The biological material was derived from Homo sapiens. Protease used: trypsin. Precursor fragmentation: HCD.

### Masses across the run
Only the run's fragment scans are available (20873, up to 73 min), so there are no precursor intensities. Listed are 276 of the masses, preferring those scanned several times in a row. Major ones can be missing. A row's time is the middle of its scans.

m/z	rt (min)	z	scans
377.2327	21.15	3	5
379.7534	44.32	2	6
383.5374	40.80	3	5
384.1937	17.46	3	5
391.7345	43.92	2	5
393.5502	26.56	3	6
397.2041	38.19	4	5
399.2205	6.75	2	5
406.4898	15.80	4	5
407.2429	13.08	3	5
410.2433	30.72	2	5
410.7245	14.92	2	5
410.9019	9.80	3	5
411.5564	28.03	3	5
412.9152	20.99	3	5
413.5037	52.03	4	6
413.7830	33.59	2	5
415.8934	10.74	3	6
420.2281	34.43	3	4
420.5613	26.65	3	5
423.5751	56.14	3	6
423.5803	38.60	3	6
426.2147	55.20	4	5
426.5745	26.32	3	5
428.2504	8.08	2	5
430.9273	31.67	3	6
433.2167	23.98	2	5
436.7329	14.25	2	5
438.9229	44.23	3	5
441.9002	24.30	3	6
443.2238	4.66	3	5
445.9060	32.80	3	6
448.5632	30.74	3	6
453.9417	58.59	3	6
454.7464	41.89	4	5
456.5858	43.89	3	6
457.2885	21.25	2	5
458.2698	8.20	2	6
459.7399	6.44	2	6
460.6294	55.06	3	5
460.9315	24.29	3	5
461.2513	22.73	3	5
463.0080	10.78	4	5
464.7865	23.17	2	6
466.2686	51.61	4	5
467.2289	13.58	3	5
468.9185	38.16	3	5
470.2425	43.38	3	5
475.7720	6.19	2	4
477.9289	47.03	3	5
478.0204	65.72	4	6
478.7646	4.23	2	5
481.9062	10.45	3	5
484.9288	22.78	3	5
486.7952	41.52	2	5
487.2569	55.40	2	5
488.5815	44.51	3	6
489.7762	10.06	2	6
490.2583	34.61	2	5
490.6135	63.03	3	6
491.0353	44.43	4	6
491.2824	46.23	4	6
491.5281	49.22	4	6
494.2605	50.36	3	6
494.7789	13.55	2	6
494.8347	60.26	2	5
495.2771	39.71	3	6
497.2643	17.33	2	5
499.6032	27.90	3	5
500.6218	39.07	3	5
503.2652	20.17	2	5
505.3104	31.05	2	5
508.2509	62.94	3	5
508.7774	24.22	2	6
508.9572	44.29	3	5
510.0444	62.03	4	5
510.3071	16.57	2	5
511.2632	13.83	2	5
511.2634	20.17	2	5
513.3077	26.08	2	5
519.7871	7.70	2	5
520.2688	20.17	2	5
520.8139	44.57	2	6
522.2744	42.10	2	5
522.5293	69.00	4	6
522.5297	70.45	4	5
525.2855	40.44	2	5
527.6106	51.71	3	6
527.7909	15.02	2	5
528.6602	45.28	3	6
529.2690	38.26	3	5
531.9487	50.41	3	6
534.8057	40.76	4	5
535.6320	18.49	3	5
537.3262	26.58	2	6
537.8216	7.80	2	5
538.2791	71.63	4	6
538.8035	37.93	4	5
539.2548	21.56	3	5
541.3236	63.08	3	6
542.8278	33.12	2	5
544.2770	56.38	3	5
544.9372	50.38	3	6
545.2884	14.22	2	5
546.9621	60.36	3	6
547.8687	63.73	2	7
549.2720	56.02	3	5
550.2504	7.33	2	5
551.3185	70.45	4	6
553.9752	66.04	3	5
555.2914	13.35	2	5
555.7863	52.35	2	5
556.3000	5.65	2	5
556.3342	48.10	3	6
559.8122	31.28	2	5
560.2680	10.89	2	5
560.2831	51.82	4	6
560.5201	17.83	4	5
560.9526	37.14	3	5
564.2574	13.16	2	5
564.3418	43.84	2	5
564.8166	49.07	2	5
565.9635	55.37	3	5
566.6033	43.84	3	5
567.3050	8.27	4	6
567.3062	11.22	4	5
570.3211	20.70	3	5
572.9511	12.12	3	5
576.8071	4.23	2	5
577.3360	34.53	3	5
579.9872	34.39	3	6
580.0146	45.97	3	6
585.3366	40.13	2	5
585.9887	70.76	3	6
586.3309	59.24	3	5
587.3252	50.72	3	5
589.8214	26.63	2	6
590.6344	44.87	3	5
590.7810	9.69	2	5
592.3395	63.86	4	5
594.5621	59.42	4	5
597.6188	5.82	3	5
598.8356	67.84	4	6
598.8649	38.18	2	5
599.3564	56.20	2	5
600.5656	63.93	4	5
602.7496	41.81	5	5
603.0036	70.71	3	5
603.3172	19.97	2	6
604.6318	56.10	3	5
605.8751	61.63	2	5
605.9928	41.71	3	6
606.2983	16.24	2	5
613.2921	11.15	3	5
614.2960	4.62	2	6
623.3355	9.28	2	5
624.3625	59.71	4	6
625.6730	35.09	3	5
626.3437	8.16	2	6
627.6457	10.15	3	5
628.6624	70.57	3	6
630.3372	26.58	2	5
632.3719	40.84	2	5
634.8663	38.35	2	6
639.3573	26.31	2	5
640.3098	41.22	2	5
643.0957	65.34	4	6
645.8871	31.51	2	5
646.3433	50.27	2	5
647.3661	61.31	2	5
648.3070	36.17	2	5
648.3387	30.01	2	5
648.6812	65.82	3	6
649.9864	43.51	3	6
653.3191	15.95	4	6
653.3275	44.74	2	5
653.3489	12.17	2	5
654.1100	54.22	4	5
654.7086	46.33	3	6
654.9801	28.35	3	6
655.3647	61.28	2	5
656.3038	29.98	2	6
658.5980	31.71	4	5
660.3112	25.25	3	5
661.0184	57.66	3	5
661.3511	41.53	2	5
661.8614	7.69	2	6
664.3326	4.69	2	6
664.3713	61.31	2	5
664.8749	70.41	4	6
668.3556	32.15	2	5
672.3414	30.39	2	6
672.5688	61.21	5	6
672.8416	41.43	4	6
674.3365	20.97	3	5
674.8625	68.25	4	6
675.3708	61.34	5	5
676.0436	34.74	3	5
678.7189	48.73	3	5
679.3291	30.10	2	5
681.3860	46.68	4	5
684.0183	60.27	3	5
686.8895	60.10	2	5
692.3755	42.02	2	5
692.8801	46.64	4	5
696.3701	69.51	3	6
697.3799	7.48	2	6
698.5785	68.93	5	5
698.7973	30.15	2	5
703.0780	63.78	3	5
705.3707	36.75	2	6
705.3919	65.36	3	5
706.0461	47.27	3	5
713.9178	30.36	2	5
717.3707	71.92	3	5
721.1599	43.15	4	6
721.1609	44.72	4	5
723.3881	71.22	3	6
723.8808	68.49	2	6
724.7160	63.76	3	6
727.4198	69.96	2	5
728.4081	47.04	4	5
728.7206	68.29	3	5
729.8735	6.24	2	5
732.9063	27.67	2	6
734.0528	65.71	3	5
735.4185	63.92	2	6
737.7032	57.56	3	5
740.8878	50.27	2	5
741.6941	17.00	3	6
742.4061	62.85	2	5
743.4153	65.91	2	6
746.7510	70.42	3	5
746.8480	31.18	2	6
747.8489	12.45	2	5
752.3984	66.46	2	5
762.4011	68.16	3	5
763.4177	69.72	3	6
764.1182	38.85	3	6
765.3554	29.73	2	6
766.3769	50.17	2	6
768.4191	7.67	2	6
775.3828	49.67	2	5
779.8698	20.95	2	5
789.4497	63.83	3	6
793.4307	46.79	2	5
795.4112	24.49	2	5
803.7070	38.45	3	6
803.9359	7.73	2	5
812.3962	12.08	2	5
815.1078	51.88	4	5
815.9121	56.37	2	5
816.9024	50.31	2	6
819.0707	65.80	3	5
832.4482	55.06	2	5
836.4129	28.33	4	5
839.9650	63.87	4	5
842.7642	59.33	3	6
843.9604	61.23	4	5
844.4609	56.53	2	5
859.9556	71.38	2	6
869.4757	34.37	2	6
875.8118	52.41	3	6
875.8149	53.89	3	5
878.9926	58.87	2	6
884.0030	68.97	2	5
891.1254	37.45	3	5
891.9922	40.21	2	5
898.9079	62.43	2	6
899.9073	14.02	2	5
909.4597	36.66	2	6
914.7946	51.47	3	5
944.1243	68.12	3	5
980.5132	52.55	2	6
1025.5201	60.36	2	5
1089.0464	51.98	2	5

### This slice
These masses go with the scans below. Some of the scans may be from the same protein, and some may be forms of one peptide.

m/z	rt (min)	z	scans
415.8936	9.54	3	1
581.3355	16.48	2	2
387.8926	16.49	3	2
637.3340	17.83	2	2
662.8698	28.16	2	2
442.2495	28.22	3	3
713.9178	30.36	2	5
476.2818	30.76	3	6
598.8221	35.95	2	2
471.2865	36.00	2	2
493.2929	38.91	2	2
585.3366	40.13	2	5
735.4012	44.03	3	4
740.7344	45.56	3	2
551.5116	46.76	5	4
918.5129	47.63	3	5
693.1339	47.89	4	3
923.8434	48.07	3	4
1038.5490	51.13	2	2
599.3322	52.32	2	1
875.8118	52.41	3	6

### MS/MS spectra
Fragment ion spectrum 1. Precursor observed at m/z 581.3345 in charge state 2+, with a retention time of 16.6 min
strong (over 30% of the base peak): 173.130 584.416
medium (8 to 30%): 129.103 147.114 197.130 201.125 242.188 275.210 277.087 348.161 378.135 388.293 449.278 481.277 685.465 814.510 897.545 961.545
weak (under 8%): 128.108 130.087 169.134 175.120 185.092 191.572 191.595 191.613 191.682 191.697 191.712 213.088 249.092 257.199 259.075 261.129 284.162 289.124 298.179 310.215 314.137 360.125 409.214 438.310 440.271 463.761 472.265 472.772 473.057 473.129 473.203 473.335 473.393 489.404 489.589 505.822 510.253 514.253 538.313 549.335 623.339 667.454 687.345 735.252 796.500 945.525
Ion assignments: {"y1 +K": 147.114, "y2 +K": 275.210, "y3 +L": 388.293, "y5 +PV": 584.416, "y6 +T": 685.465, "y7 +E": 814.510, "y8 +M(+15.99)": 961.545, "y8^2": 481.277, "b2 +SI": 201.125, "b3 +M(+15.99)": 348.161, "y1-H2O": 129.103, "y1-NH3": 130.087, "y2-H2O": 257.199, "y6-H2O": 667.454, "y7-H2O": 796.500, "y8-CH4SO": 897.545, "y8-CH4SO^2": 449.278, "b3-CH4SO": 284.162, "b5-CH4SO": 514.253, "a2": 173.130, "precursor-CH4SO^2": 549.335, "int. PV-CO": 169.134, "int. PV": 197.130, "int. LK": 242.188, "int. M(+15.99)E-CO": 249.092, "int. M(+15.99)E-H2O": 259.075, "int. IM(+15.99)": 261.129, "int. M(+15.99)E": 277.087, "int. TPV": 298.179, "int. PVL": 310.215, "int. M(+15.99)ET-H2O": 360.125, "int. M(+15.99)ET": 378.135, "int. PVLK": 438.310}
Match: SIM(+15.99)ETPVLKK
Match confidence: 99%

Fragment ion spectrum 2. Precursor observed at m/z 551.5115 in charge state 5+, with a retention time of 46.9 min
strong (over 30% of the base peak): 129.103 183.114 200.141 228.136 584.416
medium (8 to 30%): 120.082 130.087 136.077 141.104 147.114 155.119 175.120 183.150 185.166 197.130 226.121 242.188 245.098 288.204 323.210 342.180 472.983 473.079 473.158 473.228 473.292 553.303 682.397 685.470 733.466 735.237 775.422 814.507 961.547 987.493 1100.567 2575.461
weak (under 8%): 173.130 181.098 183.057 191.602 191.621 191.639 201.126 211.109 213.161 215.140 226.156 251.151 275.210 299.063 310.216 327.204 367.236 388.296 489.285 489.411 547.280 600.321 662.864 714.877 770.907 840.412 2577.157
Compared with scan 1, the neutral mass is about 1591.87 Da heavier. Recurring here: that scan's y1, y2, y3, y5, y6, y7 and y8.
Ion assignments: {"y1 +K": 147.114, "y2 +K": 275.210, "y3 +L": 388.296, "y5 +PV": 584.416, "y6 +T": 685.470, "y7 +E": 814.507, "y8 +M(+15.99)": 961.547, "y11^2 +YSI": 662.864, "y13^2 +PQ": 775.422, "b2 +NL": 228.136, "y1-H2O": 129.103, "y1-NH3": 130.087, "y23-CH4SO": 2575.461, "b2-NH3": 211.109, "a2": 200.141, "int. VPI": 310.216, "int. PPK": 323.210, "imm. Y": 136.077}
Match: NLPPKVPITPM(+15.99)PQYSIM(+15.99)ETPVLKK
Match confidence: 90%

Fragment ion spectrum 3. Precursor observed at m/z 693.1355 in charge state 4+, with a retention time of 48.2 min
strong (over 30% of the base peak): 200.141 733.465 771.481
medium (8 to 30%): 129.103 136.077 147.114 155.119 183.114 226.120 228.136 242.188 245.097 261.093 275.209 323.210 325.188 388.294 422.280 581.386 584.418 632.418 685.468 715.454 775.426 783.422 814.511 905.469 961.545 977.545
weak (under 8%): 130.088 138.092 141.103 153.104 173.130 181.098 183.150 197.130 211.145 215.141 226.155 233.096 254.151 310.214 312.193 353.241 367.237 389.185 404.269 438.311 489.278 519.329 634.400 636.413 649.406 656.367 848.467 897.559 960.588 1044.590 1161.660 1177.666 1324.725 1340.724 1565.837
Compared with scan 2, this peptide measures about 15.99 Da heavier. Recurring here: scan 2's b2, y1, y2, y3, y5, y6 and y7. Moved by the same mass, divided by the ion's charge: that scan's y8 to 977.545, y13^2 to 783.422.
Ion assignments: {"y1 +K": 147.114, "y2 +K": 275.209, "y3 +L": 388.294, "y5 +PV": 584.418, "y6 +T": 685.468, "y7 +E": 814.511, "y8 +M(+31.99)": 977.545, "y8^2": 489.278, "y10 +SI": 1177.666, "y11 +Y": 1340.724, "y13 +PQ": 1565.837, "y13^2": 783.422, "y15^2 +PM(+15.99)": 905.469, "b2 +NL": 228.136, "b3 +P": 325.188, "b6 +PKV": 649.406, "b9 +PIT": 960.588, "y1-H2O": 129.103, "y1-NH3": 130.088, "a2": 200.141, "int. LP-CO": 183.150, "int. VP": 197.130, "int. LP": 211.145, "int. IT": 215.141, "int. PQ": 226.120, "int. PK": 226.155, "int. LK": 242.188, "int. PM(+15.99)": 245.097, "int. VPI": 310.214, "int. PIT": 312.193, "int. PPK": 323.210, "int. PQY": 389.185, "int. PPKV": 422.280, "int. KVPI": 438.311, "int. PPKVP": 519.329, "int. PPKVPI": 632.418, "int. PKVPIT": 636.413, "imm. Y": 136.077}
Match: NLPPKVPITPM(+15.99)PQYSIM(+31.99)ETPVLKK
Match confidence: 75%
Runners-up: NLPPKVPITP(+15.99)MPQYSIM(+31.99)ETPVLKK [10%]

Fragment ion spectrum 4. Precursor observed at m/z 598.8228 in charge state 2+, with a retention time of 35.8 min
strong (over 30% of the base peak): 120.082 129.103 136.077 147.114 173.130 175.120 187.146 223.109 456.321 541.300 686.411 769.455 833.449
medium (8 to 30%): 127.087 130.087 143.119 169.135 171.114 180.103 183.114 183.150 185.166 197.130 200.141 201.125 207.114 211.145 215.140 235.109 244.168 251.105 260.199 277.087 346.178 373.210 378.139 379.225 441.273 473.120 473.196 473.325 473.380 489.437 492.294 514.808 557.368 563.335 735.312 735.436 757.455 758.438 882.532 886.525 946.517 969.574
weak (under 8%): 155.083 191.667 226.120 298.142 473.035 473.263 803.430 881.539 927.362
Ion assignments: {"y1 +K": 147.114, "y2 +L": 260.199, "y4 +PV": 456.321, "y5 +T": 557.368, "y6 +E": 686.411, "y7 +M(+15.99)": 833.449, "b2 +YS": 251.105, "y1-H2O": 129.103, "y1-NH3": 130.087, "y7-CH4SO": 769.455, "y8-CH4SO": 882.532, "y9-CH4SO": 969.574, "b3-H2O": 346.178, "a2": 223.109, "imm. Y": 136.077}
Match: YSIM(+15.99)ETPVLK
Match confidence: 99%

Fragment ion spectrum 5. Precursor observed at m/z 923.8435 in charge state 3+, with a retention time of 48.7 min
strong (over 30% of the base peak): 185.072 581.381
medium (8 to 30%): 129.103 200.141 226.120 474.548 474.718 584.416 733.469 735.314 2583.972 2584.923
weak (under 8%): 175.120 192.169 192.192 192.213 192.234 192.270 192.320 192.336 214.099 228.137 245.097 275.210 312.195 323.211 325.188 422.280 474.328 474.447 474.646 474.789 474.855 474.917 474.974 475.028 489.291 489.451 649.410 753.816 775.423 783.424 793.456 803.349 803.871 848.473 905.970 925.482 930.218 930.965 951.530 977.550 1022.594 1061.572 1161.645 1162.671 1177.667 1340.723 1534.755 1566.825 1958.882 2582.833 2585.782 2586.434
Ion assignments: {"y2 +KK": 275.210, "y5 +PVL": 584.416, "y8 +M(+31.99)ET": 977.550, "y10 +SI": 1177.667, "y11 +Y": 1340.723, "y13^2 +PQ": 783.424, "b2 +NL": 228.137, "b3 +P": 325.188, "b6 +PKV": 649.410, "y1-H2O": 129.103, "a2": 200.141}
Match: NLPPKVPITPM(+15.99)PQYSIM(+31.99)ETPVLKK
Match confidence: 35%

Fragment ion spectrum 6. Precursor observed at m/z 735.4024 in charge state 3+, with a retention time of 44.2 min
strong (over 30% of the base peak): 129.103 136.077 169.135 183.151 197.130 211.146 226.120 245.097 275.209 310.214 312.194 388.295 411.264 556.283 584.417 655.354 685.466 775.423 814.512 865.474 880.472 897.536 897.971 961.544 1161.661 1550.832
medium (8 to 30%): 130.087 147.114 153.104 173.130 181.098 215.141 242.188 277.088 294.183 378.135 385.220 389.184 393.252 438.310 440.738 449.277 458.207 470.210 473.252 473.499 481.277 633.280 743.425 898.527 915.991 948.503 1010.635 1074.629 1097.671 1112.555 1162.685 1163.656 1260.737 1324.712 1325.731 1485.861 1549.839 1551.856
Against scan 2, this peptide measures about 549.34 Da lighter. Recurring here: that scan's y1, y2, y3, y5, y6, y7, y8 and y13^2.
Ion assignments: {"y1 +K": 147.114, "y2 +K": 275.209, "y3 +L": 388.295, "y5 +PV": 584.417, "y6 +T": 685.466, "y7 +E": 814.512, "y8 +M(+15.99)": 961.544, "y8^2": 481.277, "y9 +I": 1074.629, "y10 +S": 1161.661, "y13 +PQY": 1549.839, "y13^2": 775.423, "b2 +VP": 197.130, "b3 +I": 310.214, "b4 +T": 411.264, "b6 +PM(+15.99)": 655.354, "b8 +PQ": 880.472, "y1-H2O": 129.103, "y1-NH3": 130.087, "y8-CH4SO^2": 449.277, "y9-CH4SO": 1010.635, "y10-CH4SO": 1097.671, "y11-CH4SO": 1260.737, "y13-CH4SO^2": 743.425, "b4-H2O": 393.252, "b10-H2O": 1112.555, "a2": 169.135, "int. PI-CO": 183.151, "int. PI": 211.146, "int. IT": 215.141, "int. PQ": 226.120, "int. LK": 242.188, "int. PM(+15.99)": 245.097, "int. M(+15.99)E": 277.088, "int. PIT-H2O": 294.183, "int. PIT": 312.194, "int. M(+15.99)ET": 378.135, "int. PQY": 389.184, "int. PVLK": 438.310, "int. PM(+15.99)PQ": 470.210, "int. PITPM(+15.99)": 556.283, "imm. Y": 136.077, "y13 isotope": 1550.832}
Match: VPITPM(+15.99)PQYSIM(+15.99)ETPVLKK
Match confidence: 95%

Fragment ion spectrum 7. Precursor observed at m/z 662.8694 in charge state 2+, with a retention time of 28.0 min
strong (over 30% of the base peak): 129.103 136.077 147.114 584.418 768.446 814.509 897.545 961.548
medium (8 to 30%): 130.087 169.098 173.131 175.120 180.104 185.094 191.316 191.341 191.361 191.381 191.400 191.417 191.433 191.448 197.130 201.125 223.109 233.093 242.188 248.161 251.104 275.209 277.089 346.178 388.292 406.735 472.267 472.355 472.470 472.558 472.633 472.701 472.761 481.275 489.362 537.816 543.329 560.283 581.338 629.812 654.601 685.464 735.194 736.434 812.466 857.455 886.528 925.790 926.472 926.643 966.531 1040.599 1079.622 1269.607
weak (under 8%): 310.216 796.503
Relative to scan 4, this peptide measures about 128.09 Da heavier. Shared peaks include scan 4's b2 and y1. Moved by the same mass: scan 4's y2 to 388.292 (y3 here), y4 to 584.418 (y5 here), y5 to 685.464 (y6 here), y6 to 814.509 (y7 here), y7 to 961.548 (y8 here).
Ion assignments: {"y1 +K": 147.114, "y2 +K": 275.209, "y3 +L": 388.292, "y5 +PV": 584.418, "y6 +T": 685.464, "y7 +E": 814.509, "y8 +M(+15.99)": 961.548, "y8^2": 481.275, "y9^2 +I": 537.816, "y10^2 +S": 581.338, "b2 +YS": 251.104, "y1-H2O": 129.103, "y1-NH3": 130.087, "y7-H2O": 796.503, "y8-CH4SO": 897.545, "y8-H2O^2": 472.267, "y8-NH3^2": 472.761, "b2-H2O": 233.093, "b3-H2O": 346.178, "a2": 223.109, "int. PVL": 310.216, "imm. Y": 136.077}
Match: YSIM(+15.99)ETPVLKK
Match confidence: 99%

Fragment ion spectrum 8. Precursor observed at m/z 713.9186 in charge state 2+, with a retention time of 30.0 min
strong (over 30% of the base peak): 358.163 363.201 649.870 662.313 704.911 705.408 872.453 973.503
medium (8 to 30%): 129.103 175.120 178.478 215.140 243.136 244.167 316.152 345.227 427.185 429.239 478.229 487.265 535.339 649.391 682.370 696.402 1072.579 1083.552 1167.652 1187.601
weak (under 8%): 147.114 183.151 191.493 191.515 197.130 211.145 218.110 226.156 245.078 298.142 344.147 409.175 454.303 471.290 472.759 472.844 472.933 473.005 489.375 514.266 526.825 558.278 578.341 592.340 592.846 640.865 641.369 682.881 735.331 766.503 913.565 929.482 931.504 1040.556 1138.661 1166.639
Ion assignments: {"y1 +K": 147.114, "y2 +P": 244.167, "y4 +PL": 454.303, "y7 +GVR": 766.503, "y8 +F": 913.565, "y9^2 +R": 535.339, "y10^2 +D": 592.846, "y11^2 +L": 649.391, "b2 +EL": 243.136, "b3 +D": 358.163, "b4 +R": 514.266, "b8^2": 487.265, "b10^2 +PL": 592.340, "b11^2 +P": 640.865, "y1-H2O": 129.103, "y2-H2O": 226.156, "y9-NH3^2": 526.825, "y10-NH3": 1167.652, "b10-NH3": 1166.639, "a2": 215.140, "precursor-H2O^2": 704.911, "precursor-NH3^2": 705.408, "b11^2 isotope": 641.369}
Match: ELDRFGVRPLPK
Match confidence: 99%

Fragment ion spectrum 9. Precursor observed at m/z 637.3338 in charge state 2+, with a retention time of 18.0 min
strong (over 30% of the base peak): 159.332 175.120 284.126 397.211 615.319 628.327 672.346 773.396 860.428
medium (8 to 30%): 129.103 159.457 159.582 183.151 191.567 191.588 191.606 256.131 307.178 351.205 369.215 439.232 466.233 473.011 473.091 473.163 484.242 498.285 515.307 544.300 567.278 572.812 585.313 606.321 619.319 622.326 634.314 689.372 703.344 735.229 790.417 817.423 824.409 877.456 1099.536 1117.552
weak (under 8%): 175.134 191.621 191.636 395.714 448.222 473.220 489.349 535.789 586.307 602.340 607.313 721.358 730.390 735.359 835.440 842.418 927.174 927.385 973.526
Ion assignments: {"y1 +R": 175.120, "y4 +PSR": 515.307, "y5 +S": 602.340, "y6 +S": 689.372, "y7 +T": 790.417, "y7^2": 395.714, "y8 +S": 877.456, "y8^2": 439.232, "y10^2 +PL": 544.300, "y11^2 +G": 572.812, "b3 +(+27.99)-TGP": 284.126, "b4 +L": 397.211, "b5 +S": 484.242, "b11": 1099.536, "y4-NH3": 498.285, "y5-NH3": 585.313, "y6-NH3": 672.346, "y7-NH3": 773.396, "y8-NH3": 860.428, "y9-NH3": 973.526, "y10-NH3^2": 535.789, "b5-H2O": 466.233, "b6-H2O": 567.278, "a3": 256.131, "a4": 369.215, "precursor-H2O^2": 628.327}
Match: (+27.99)-TGPLSTSSPSRR
Match confidence: 90%

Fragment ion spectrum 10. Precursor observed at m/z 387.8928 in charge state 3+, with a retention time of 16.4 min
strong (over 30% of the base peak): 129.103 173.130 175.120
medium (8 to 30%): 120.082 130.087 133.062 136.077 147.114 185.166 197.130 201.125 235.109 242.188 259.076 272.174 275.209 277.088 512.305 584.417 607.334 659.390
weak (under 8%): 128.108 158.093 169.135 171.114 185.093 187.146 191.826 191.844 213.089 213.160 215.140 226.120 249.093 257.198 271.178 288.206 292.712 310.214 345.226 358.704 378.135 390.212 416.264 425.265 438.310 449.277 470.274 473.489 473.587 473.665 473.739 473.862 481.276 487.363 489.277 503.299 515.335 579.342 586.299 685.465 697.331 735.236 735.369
Same neutral mass as scan 1, in a different charge state and at about the same time. The peaks in common include that scan's b2, y1, y2, y5, y6 and y8^2.
Ion assignments: {"y1 +K": 147.114, "y2 +K": 275.209, "y4 +VL": 487.363, "y5 +P": 584.417, "y5^2": 292.712, "y6 +T": 685.465, "y7^3 +E": 272.174, "y8^2 +M(+15.99)": 481.276, "b2 +SI": 201.125, "y1-H2O": 129.103, "y1-NH3": 130.087, "y2-H2O": 257.198, "y8-CH4SO^2": 449.277, "a2": 173.130, "int. PVL": 310.214, "int. M(+15.99)ET": 378.135, "int. PVLK": 438.310}
Match: SIM(+15.99)ETPVLKK
Match confidence: 99%

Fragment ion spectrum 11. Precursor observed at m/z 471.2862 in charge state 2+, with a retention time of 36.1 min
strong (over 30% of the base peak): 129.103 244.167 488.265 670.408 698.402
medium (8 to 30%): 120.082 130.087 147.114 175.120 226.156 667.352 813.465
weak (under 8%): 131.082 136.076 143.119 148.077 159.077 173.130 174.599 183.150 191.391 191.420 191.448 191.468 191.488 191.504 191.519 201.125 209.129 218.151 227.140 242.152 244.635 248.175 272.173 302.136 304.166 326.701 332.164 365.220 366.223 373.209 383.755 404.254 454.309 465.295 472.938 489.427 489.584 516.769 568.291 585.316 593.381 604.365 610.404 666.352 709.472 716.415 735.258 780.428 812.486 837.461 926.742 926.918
Relative to scan 8, the neutral mass is about 485.26 Da lighter. The peaks in common include scan 8's y1, y2 and y4. Shifted by that mass, divided by the ion's charge: scan 8's b8^2 to 244.635 (b4^2 here).
Ion assignments: {"y1 +K": 147.114, "y2 +P": 244.167, "y4 +PL": 454.309, "y5 +R": 610.404, "y6 +V": 709.472, "y7^2 +G": 383.755, "b3 +(+27.99)-FGV": 332.164, "b4 +R": 488.265, "b4^2": 244.635, "b5 +P": 585.316, "b6 +L": 698.402, "y1-H2O": 129.103, "y1-NH3": 130.087, "y2-H2O": 226.156, "y2-NH3": 227.140, "y5-NH3": 593.381, "b5-NH3": 568.291, "a1": 148.077, "a3": 304.166, "a6": 670.408, "imm. F": 120.082}
Match: (+27.99)-FGVRPLPK
Match confidence: 90%

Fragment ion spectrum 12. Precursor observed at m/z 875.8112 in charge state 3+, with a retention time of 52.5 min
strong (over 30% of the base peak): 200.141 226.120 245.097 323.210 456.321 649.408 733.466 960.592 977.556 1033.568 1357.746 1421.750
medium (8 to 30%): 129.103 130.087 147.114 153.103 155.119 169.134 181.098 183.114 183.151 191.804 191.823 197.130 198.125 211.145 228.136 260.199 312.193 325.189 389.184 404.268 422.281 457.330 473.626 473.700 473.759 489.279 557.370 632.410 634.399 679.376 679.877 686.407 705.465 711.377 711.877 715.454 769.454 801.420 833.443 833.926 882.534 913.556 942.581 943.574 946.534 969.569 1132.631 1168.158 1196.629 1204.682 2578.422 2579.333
Against scan 2, the neutral mass is about 128.11 Da lighter. Recurring here: scan 2's b2 and y1. Moved by the same mass, divided by the ion's charge: that scan's y6 to 557.370 (y5 here), y7 to 686.407 (y6 here), y8 to 833.443 (y7 here), y13^2 to 711.377 (y12^2 here).
Ion assignments: {"y1 +K": 147.114, "y2 +L": 260.199, "y4 +PV": 456.321, "y5 +T": 557.370, "y6 +E": 686.407, "y7 +M(+15.99)": 833.443, "y8 +I": 946.534, "y9 +S": 1033.568, "y10 +Y": 1196.629, "y12 +PQ": 1421.750, "y12^2": 711.377, "b2 +NL": 228.136, "b3 +P": 325.189, "b6 +PKV": 649.408, "b9 +PIT": 960.592, "b11 +PM(+15.99)": 1204.682, "y1-H2O": 129.103, "y1-NH3": 130.087, "y7-CH4SO": 769.454, "y8-CH4SO": 882.534, "y9-CH4SO": 969.569, "y10-CH4SO": 1132.631, "y12-CH4SO": 1357.746, "y12-CH4SO^2": 679.376, "b9-H2O": 942.581, "b9-NH3": 943.574, "a2": 200.141, "int. VP-CO": 169.134, "int. LP-CO": 183.151, "int. VP": 197.130, "int. PQ-CO": 198.125, "int. LP": 211.145, "int. PQ": 226.120, "int. PM(+15.99)": 245.097, "int. PIT": 312.193, "int. PPK": 323.210, "int. PQY": 389.184, "int. PPKV": 422.281, "y12-CH4SO^2 isotope": 679.877, "y12^2 isotope": 711.877}
Match: NLPPKVPITPM(+15.99)PQYSIM(+15.99)ETPVLK
Match confidence: 99%

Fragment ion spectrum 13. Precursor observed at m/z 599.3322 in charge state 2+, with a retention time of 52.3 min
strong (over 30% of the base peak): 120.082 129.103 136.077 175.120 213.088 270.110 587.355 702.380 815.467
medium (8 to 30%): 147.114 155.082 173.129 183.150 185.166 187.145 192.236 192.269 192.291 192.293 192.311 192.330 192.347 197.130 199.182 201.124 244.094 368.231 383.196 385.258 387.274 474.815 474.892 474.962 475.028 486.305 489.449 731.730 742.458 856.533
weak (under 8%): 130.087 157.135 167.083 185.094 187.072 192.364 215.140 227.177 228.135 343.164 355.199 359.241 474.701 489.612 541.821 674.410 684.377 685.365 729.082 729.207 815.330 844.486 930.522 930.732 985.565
Ion assignments: {"y1 +R": 175.120, "y3 +PI": 385.258, "y4 +T": 486.305, "y5 +T": 587.355, "y6 +D": 702.380, "y7 +L": 815.467, "y9 +GL": 985.565, "y10^2 +P": 541.821, "b2 +(+27.99)-SP": 213.088, "b3 +G": 270.110, "b4 +L": 383.196, "y3-NH3": 368.231, "y6-H2O": 684.377, "a2": 185.094, "a4": 355.199, "int. PG": 155.082, "int. LL-CO": 199.182, "int. LL": 227.177}
Match: (+27.99)-SPGLLDTTPIR
Match confidence: 75%
Runners-up: S(+27.99)PGLLDTTPIR [15%]

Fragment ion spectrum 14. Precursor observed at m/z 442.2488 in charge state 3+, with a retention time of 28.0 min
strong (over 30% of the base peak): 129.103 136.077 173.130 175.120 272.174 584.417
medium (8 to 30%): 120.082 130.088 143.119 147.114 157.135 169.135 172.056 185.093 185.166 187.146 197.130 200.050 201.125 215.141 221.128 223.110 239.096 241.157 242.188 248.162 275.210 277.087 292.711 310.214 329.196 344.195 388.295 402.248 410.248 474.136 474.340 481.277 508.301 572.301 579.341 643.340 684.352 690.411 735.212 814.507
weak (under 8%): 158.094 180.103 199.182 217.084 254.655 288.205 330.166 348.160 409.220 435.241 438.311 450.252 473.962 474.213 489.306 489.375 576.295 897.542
The same neutral mass as scan 7, at another charge and at about the same time. Shared peaks include scan 7's y1, y2, y3, y5, y7 and y8^2.
Ion assignments: {"y1 +K": 147.114, "y2 +K": 275.210, "y3 +L": 388.295, "y5 +PV": 584.417, "y5^2": 292.711, "y7 +ET": 814.507, "y8^2 +M(+15.99)": 481.277, "y1-H2O": 129.103, "y1-NH3": 130.088, "y8-CH4SO": 897.542, "a2": 223.110, "int. PVL": 310.214, "int. SIM(+15.99)": 348.160, "int. PVLK": 438.311, "imm. Y": 136.077}
Match: YSIM(+15.99)ETPVLKK
Match confidence: 99%

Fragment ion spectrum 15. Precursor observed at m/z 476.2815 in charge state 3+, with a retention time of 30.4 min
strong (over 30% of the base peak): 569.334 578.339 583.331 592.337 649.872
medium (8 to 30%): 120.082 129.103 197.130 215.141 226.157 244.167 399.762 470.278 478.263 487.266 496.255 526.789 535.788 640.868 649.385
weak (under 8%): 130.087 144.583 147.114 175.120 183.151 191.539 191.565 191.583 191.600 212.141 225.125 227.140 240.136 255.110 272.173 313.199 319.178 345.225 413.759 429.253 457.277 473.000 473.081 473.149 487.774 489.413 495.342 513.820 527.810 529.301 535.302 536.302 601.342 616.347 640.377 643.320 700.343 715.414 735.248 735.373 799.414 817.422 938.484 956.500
Same neutral mass as scan 8, at another charge and at about the same time. Shared peaks include scan 8's b8^2, b10^2, b11^2, y1, y2 and y11^2.
Ion assignments: {"y1 +K": 147.114, "y2 +P": 244.167, "y8^2": 457.277, "y11^2 +LDR": 649.385, "b7": 817.422, "b8^2 +R": 487.266, "b9^2 +P": 535.788, "b10^2 +L": 592.337, "b11^2 +P": 640.868, "y1-H2O": 129.103, "y1-NH3": 130.087, "y2-H2O": 226.157, "y2-NH3": 227.140, "y11-H2O^2": 640.377, "b2-H2O": 225.125, "b4-H2O": 496.255, "b5-H2O": 643.320, "b6-H2O": 700.343, "b7-H2O": 799.414, "b8-NH3": 956.500, "b8-H2O^2": 478.263, "b9-H2O^2": 526.789, "b10-H2O^2": 583.331, "a2": 215.141, "precursor-H2O^3": 470.278, "int. GVR": 313.199, "imm. F": 120.082}
Match: ELDRFGVRPLPK
Match confidence: 99%

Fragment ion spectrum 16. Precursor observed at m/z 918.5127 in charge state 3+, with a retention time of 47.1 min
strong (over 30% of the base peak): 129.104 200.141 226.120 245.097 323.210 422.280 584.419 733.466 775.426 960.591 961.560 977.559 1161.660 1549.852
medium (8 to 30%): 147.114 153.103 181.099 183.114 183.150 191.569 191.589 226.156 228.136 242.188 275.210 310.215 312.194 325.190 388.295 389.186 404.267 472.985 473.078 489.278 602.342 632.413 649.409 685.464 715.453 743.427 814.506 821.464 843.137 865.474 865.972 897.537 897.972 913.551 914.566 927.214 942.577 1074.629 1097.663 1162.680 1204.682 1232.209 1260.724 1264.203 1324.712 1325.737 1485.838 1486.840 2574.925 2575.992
Same neutral mass as scan 2, in a different charge state and at about the same time. Recurring here: that scan's y1, y2, y3, y5, y6, y7, y8 and y13^2.
Ion assignments: {"y1 +K": 147.114, "y2 +K": 275.210, "y3 +L": 388.295, "y5 +PV": 584.419, "y6 +T": 685.464, "y7 +E": 814.506, "y8 +M(+15.99)": 961.560, "y9 +I": 1074.629, "y10 +S": 1161.660, "y11 +Y": 1324.712, "y13 +PQ": 1549.852, "y13^2": 775.426, "b2 +NL": 228.136, "b3 +P": 325.190, "b6 +PKV": 649.409, "b9 +PIT": 960.591, "b11 +PM(+15.99)": 1204.682, "y1-H2O": 129.104, "y10-CH4SO": 1097.663, "y11-CH4SO": 1260.724, "y13-CH4SO": 1485.838, "y13-CH4SO^2": 743.427, "b9-H2O": 942.577, "a2": 200.141, "int. VPI": 310.215, "int. PIT": 312.194, "int. PPK": 323.210, "int. PQY": 389.186, "int. PPKV": 422.280, "int. PPKVPI": 632.413, "y13-CH4SO isotope": 1486.840}
Match: NLPPKVPITPM(+15.99)PQYSIM(+15.99)ETPVLKK
Match confidence: 99%

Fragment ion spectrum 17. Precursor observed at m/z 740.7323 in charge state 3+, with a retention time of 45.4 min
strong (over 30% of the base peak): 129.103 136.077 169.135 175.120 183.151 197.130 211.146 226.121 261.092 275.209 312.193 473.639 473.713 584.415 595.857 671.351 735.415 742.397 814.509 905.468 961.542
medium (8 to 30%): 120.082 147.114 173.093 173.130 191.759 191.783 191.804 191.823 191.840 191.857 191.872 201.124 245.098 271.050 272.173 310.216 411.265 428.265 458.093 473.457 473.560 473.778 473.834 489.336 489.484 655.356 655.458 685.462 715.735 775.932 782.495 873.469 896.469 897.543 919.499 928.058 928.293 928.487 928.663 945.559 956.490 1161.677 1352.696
Compared with scan 6, the neutral mass is about 15.99 Da heavier. The peaks in common include scan 6's b4, y1, y2, y5, y6, y7, y8 and y10. Shifted by that mass: that scan's b6 to 671.351, b8 to 896.469.
Ion assignments: {"y1 +K": 147.114, "y2 +K": 275.209, "y5 +PVL": 584.415, "y6 +T": 685.462, "y7 +E": 814.509, "y8 +M(+15.99)": 961.542, "y10 +SI": 1161.677, "y15^2": 905.468, "b2 +VP": 197.130, "b3 +I": 310.216, "b4 +T": 411.265, "b6 +PM(+31.99)": 671.351, "b8 +PQ": 896.469, "y1-H2O": 129.103, "y8-CH4SO": 897.543, "y15-CH4SO^2": 873.469, "a2": 169.135, "int. PIT": 312.193, "imm. Y": 136.077}
Match: VPITPM(+31.99)PQYSIM(+15.99)ETPVLKK
Match confidence: 85%

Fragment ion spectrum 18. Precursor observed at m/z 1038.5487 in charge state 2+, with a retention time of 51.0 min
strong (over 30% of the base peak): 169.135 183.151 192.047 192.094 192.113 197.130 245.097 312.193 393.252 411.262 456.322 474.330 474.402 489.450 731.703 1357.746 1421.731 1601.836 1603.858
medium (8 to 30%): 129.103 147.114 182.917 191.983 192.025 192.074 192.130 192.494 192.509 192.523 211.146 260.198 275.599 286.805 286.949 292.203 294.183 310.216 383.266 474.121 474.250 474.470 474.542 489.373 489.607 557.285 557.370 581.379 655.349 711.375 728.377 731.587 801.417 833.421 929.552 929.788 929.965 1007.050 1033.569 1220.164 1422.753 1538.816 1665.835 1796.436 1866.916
Compared with scan 6, this peptide measures about 128.10 Da lighter. The peaks in common include scan 6's b2, b3, b4, b6 and y1. Shifted by that mass: that scan's y3 to 260.198 (y2 here), y5 to 456.322 (y4 here), y6 to 557.370 (y5 here), y10 to 1033.569 (y9 here), y13 to 1421.731 (y12 here).
Ion assignments: {"y1 +K": 147.114, "y2 +L": 260.198, "y4 +PV": 456.322, "y5 +T": 557.370, "y9": 1033.569, "y12 +PQY": 1421.731, "y12^2": 711.375, "y14 +PM(+15.99)": 1665.835, "y14^2": 833.421, "b2 +VP": 197.130, "b3 +I": 310.216, "b4 +T": 411.262, "b6 +PM(+15.99)": 655.349, "y1-H2O": 129.103, "y12-CH4SO": 1357.746, "y14-CH4SO": 1601.836, "y14-CH4SO^2": 801.417, "b3-H2O": 292.203, "b4-H2O": 393.252, "a2": 169.135, "a4": 383.266, "int. PIT-H2O": 294.183, "int. PIT": 312.193}
Match: VPITPM(+15.99)PQYSIM(+15.99)ETPVLK
Match confidence: 99%

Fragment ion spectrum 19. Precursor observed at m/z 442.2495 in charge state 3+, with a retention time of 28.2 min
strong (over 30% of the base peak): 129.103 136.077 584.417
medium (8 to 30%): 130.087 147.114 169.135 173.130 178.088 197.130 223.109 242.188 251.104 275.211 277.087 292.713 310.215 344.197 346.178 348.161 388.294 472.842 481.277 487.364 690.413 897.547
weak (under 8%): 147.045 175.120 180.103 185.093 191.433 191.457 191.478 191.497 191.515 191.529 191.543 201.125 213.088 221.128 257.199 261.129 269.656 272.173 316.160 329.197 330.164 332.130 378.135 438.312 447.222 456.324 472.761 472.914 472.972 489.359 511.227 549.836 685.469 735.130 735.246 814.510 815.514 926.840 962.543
Same precursor as scan 14 and at about the same time. The peaks in common include scan 14's y1, y2, y3, y5, y5^2, y7 and y8^2.
Ion assignments: {"y1 +K": 147.114, "y2 +K": 275.211, "y3 +L": 388.294, "y4 +V": 487.364, "y5 +P": 584.417, "y5^2": 292.713, "y6 +T": 685.469, "y7 +E": 814.510, "y8^2 +M(+15.99)": 481.277, "b2 +YS": 251.104, "b4 +IM(+15.99)": 511.227, "y1-H2O": 129.103, "y1-NH3": 130.087, "y2-H2O": 257.199, "y8-CH4SO": 897.547, "y8-NH3^2": 472.761, "b3-H2O": 346.178, "a2": 223.109, "int. PV-CO": 169.135, "int. SI-CO": 173.130, "int. PV": 197.130, "int. SI": 201.125, "int. LK": 242.188, "int. IM(+15.99)": 261.129, "int. M(+15.99)E": 277.087, "int. PVL": 310.215, "int. SIM(+15.99)": 348.161, "int. M(+15.99)ET": 378.135, "int. PVLK": 438.312, "imm. Y": 136.077}
Match: YSIM(+15.99)ETPVLKK
Match confidence: 99%

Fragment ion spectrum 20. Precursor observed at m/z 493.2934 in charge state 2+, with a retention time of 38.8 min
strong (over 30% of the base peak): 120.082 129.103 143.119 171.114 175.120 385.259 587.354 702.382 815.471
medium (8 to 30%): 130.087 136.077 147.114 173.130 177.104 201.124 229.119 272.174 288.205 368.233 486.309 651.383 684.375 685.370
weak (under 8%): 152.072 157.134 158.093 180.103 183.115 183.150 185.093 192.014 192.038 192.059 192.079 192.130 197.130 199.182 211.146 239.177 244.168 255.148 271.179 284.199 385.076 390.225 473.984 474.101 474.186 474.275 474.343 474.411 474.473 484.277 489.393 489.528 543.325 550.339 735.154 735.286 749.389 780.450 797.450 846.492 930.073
Ion assignments: {"y1 +R": 175.120, "y2 +I": 288.205, "y3 +P": 385.259, "y4 +T": 486.309, "y5 +T": 587.354, "y6 +D": 702.382, "y7 +L": 815.471, "b2 +GL": 171.114, "b3 +L": 284.199, "y1-NH3": 158.093, "y2-NH3": 271.179, "y3-NH3": 368.233, "y6-H2O": 684.375, "y7-H2O": 797.450, "a2": 143.119, "int. PI-CO": 183.150, "int. LD-CO": 201.124, "int. PI": 211.146, "int. LD": 229.119}
Match: GLLDTTPIR
Match confidence: 99%

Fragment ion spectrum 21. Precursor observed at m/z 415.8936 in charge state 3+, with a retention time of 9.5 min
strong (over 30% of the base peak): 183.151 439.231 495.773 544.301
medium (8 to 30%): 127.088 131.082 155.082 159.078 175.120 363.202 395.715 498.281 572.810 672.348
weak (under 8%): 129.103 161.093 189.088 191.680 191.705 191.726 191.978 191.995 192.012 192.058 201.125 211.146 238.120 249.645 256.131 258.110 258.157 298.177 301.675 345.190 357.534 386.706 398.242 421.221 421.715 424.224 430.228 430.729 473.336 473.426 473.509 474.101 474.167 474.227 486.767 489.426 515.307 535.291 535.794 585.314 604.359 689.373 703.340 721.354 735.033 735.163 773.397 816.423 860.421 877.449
Against scan 9, this peptide measures about 27.99 Da lighter. Shared peaks include that scan's y1, y4, y6, y7^2, y8, y8^2, y10^2 and y11^2. Moved by the same mass: that scan's b3 to 256.131.
Ion assignments: {"y1 +R": 175.120, "y4 +PSR": 515.307, "y4^2": 258.157, "y5^2 +S": 301.675, "y6 +S": 689.373, "y6^2": 345.190, "y7^2 +T": 395.715, "y8 +S": 877.449, "y8^2": 439.231, "y9^2 +L": 495.773, "y10^2 +P": 544.301, "y10^3": 363.202, "y11^2 +G": 572.810, "b2 +TG": 159.078, "b3 +P": 256.131, "y4-NH3": 498.281, "y4-NH3^2": 249.645, "y5-NH3": 585.314, "y6-NH3": 672.348, "y7-NH3": 773.397, "y7-H2O^2": 386.706, "y8-NH3": 860.421, "y8-H2O^2": 430.228, "y9-H2O^2": 486.767, "y10-H2O^2": 535.291, "b3-H2O": 238.120, "a2": 131.082, "int. GP-CO": 127.088, "int. GP": 155.082, "int. ST-CO": 161.093, "int. PL-CO": 183.151, "int. ST": 189.088, "int. LS": 201.125, "int. PL": 211.146, "int. PLS": 298.177}
Match: TGPLSTSSPSRR
Match confidence: 99%

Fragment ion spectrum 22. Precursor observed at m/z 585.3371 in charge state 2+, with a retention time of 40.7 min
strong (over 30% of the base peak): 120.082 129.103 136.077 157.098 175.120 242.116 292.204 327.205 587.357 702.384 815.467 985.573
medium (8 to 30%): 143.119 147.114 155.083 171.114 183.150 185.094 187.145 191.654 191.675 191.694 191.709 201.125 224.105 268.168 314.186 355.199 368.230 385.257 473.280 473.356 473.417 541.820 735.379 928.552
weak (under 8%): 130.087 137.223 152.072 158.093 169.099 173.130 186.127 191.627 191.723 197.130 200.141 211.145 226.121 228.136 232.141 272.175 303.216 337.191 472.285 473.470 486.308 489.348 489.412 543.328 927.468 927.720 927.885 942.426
Relative to scan 20, the neutral mass is about 184.09 Da heavier. Recurring here: that scan's y1, y3, y4, y5, y6 and y7. Shifted by that mass: scan 20's b2 to 355.199 (b4 here).
Ion assignments: {"y1 +R": 175.120, "y3 +PI": 385.257, "y4 +T": 486.308, "y5 +T": 587.357, "y6 +D": 702.384, "y7 +L": 815.467, "y8 +L": 928.552, "y9 +G": 985.573, "y10^2 +P": 541.820, "b2 +SP": 185.094, "b3 +G": 242.116, "b4 +L": 355.199, "y1-NH3": 158.093, "y3-NH3": 368.230, "b3-H2O": 224.105, "b4-H2O": 337.191, "a2": 157.098, "a4": 327.205, "int. GL-CO": 143.119, "int. PG": 155.083, "int. GL": 171.114, "int. PI-CO": 183.150, "int. PI": 211.145, "int. PGL": 268.168}
Match: SPGLLDTTPIR
Match confidence: 99%

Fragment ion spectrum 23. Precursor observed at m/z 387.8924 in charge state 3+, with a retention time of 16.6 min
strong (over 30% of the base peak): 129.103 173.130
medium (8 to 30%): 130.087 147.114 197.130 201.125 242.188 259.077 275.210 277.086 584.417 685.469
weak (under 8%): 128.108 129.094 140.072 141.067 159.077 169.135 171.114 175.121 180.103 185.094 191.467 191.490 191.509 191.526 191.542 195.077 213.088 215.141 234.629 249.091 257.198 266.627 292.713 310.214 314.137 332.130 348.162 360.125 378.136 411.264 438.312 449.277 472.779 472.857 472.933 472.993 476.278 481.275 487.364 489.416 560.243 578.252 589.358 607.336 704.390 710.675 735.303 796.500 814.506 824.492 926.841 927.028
The same neutral mass as scan 1, in a different charge state and at about the same time. Shared peaks include that scan's b2, b3, y1, y2, y5, y6, y7 and y8^2.
Ion assignments: {"y1 +K": 147.114, "y2 +K": 275.210, "y4 +VL": 487.364, "y5 +P": 584.417, "y5^2": 292.713, "y6 +T": 685.469, "y7 +E": 814.506, "y8^2 +M(+15.99)": 481.275, "b2 +SI": 201.125, "b3 +M(+15.99)": 348.162, "b5 +ET": 578.252, "y1-H2O": 129.103, "y1-NH3": 130.087, "y2-H2O": 257.198, "y7-H2O": 796.500, "y8-CH4SO^2": 449.277, "b5-H2O": 560.243, "a2": 173.130, "int. PV-CO": 169.135, "int. PV": 197.130, "int. LK": 242.188, "int. M(+15.99)E-CO": 249.091, "int. M(+15.99)E-H2O": 259.077, "int. M(+15.99)E": 277.086, "int. PVL": 310.214, "int. M(+15.99)ET-H2O": 360.125, "int. M(+15.99)ET": 378.136, "int. TPVL": 411.264, "int. PVLK": 438.312}
Match: SIM(+15.99)ETPVLKK
Match confidence: 99%

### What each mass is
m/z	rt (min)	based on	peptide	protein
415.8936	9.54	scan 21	TGPLSTSSPSRR	SLX4
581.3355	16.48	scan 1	SIM(+15.99)ETPVLKK	SLX4
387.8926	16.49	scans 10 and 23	SIM(+15.99)ETPVLKK	SLX4
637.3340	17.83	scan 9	(+27.99)-TGPLSTSSPSRR	SLX4
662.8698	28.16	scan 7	YSIM(+15.99)ETPVLKK	SLX4
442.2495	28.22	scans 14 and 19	YSIM(+15.99)ETPVLKK	SLX4
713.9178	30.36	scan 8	ELDRFGVRPLPK	SLX4
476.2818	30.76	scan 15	ELDRFGVRPLPK	SLX4
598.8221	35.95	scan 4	YSIM(+15.99)ETPVLK	SLX4
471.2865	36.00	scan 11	(+27.99)-FGVRPLPK	SLX4
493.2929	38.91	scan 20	GLLDTTPIR	SLX4
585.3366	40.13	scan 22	SPGLLDTTPIR	SLX4
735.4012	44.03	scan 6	VPITPM(+15.99)PQYSIM(+15.99)ETPVLKK	SLX4
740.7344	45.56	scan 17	VPITPM(+31.99)PQYSIM(+15.99)ETPVLKK	SLX4
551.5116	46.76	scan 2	NLPPKVPITPM(+15.99)PQYSIM(+15.99)ETPVLKK	SLX4
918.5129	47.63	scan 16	NLPPKVPITPM(+15.99)PQYSIM(+15.99)ETPVLKK	SLX4
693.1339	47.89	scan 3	NLPPKVPITPM(+15.99)PQYSIM(+31.99)ETPVLKK (site uncertain)	SLX4
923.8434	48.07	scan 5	NLPPKVPITPM(+15.99)PQYSIM(+31.99)ETPVLKK (only a guess)	SLX4, if the peptide is right
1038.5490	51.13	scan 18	VPITPM(+15.99)PQYSIM(+15.99)ETPVLK	SLX4
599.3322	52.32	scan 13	(+27.99)-SPGLLDTTPIR (site uncertain)	SLX4
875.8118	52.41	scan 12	NLPPKVPITPM(+15.99)PQYSIM(+15.99)ETPVLK	SLX4

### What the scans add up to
- Scans 1, 2, 3, 4, 6, 7, 8, 9, 10, 11, 12, 13, 14, 15, 16, 17, 18, 19, 20, 21, 22 and 23: 12 peptides of Structure-specific endonuclease subunit SLX4 (SLX4, Q8IY92). These scans cover residues 1446-1457, 1469-1479 and 1553-1588 of its 1834 residues. Scan 5 may belong here too.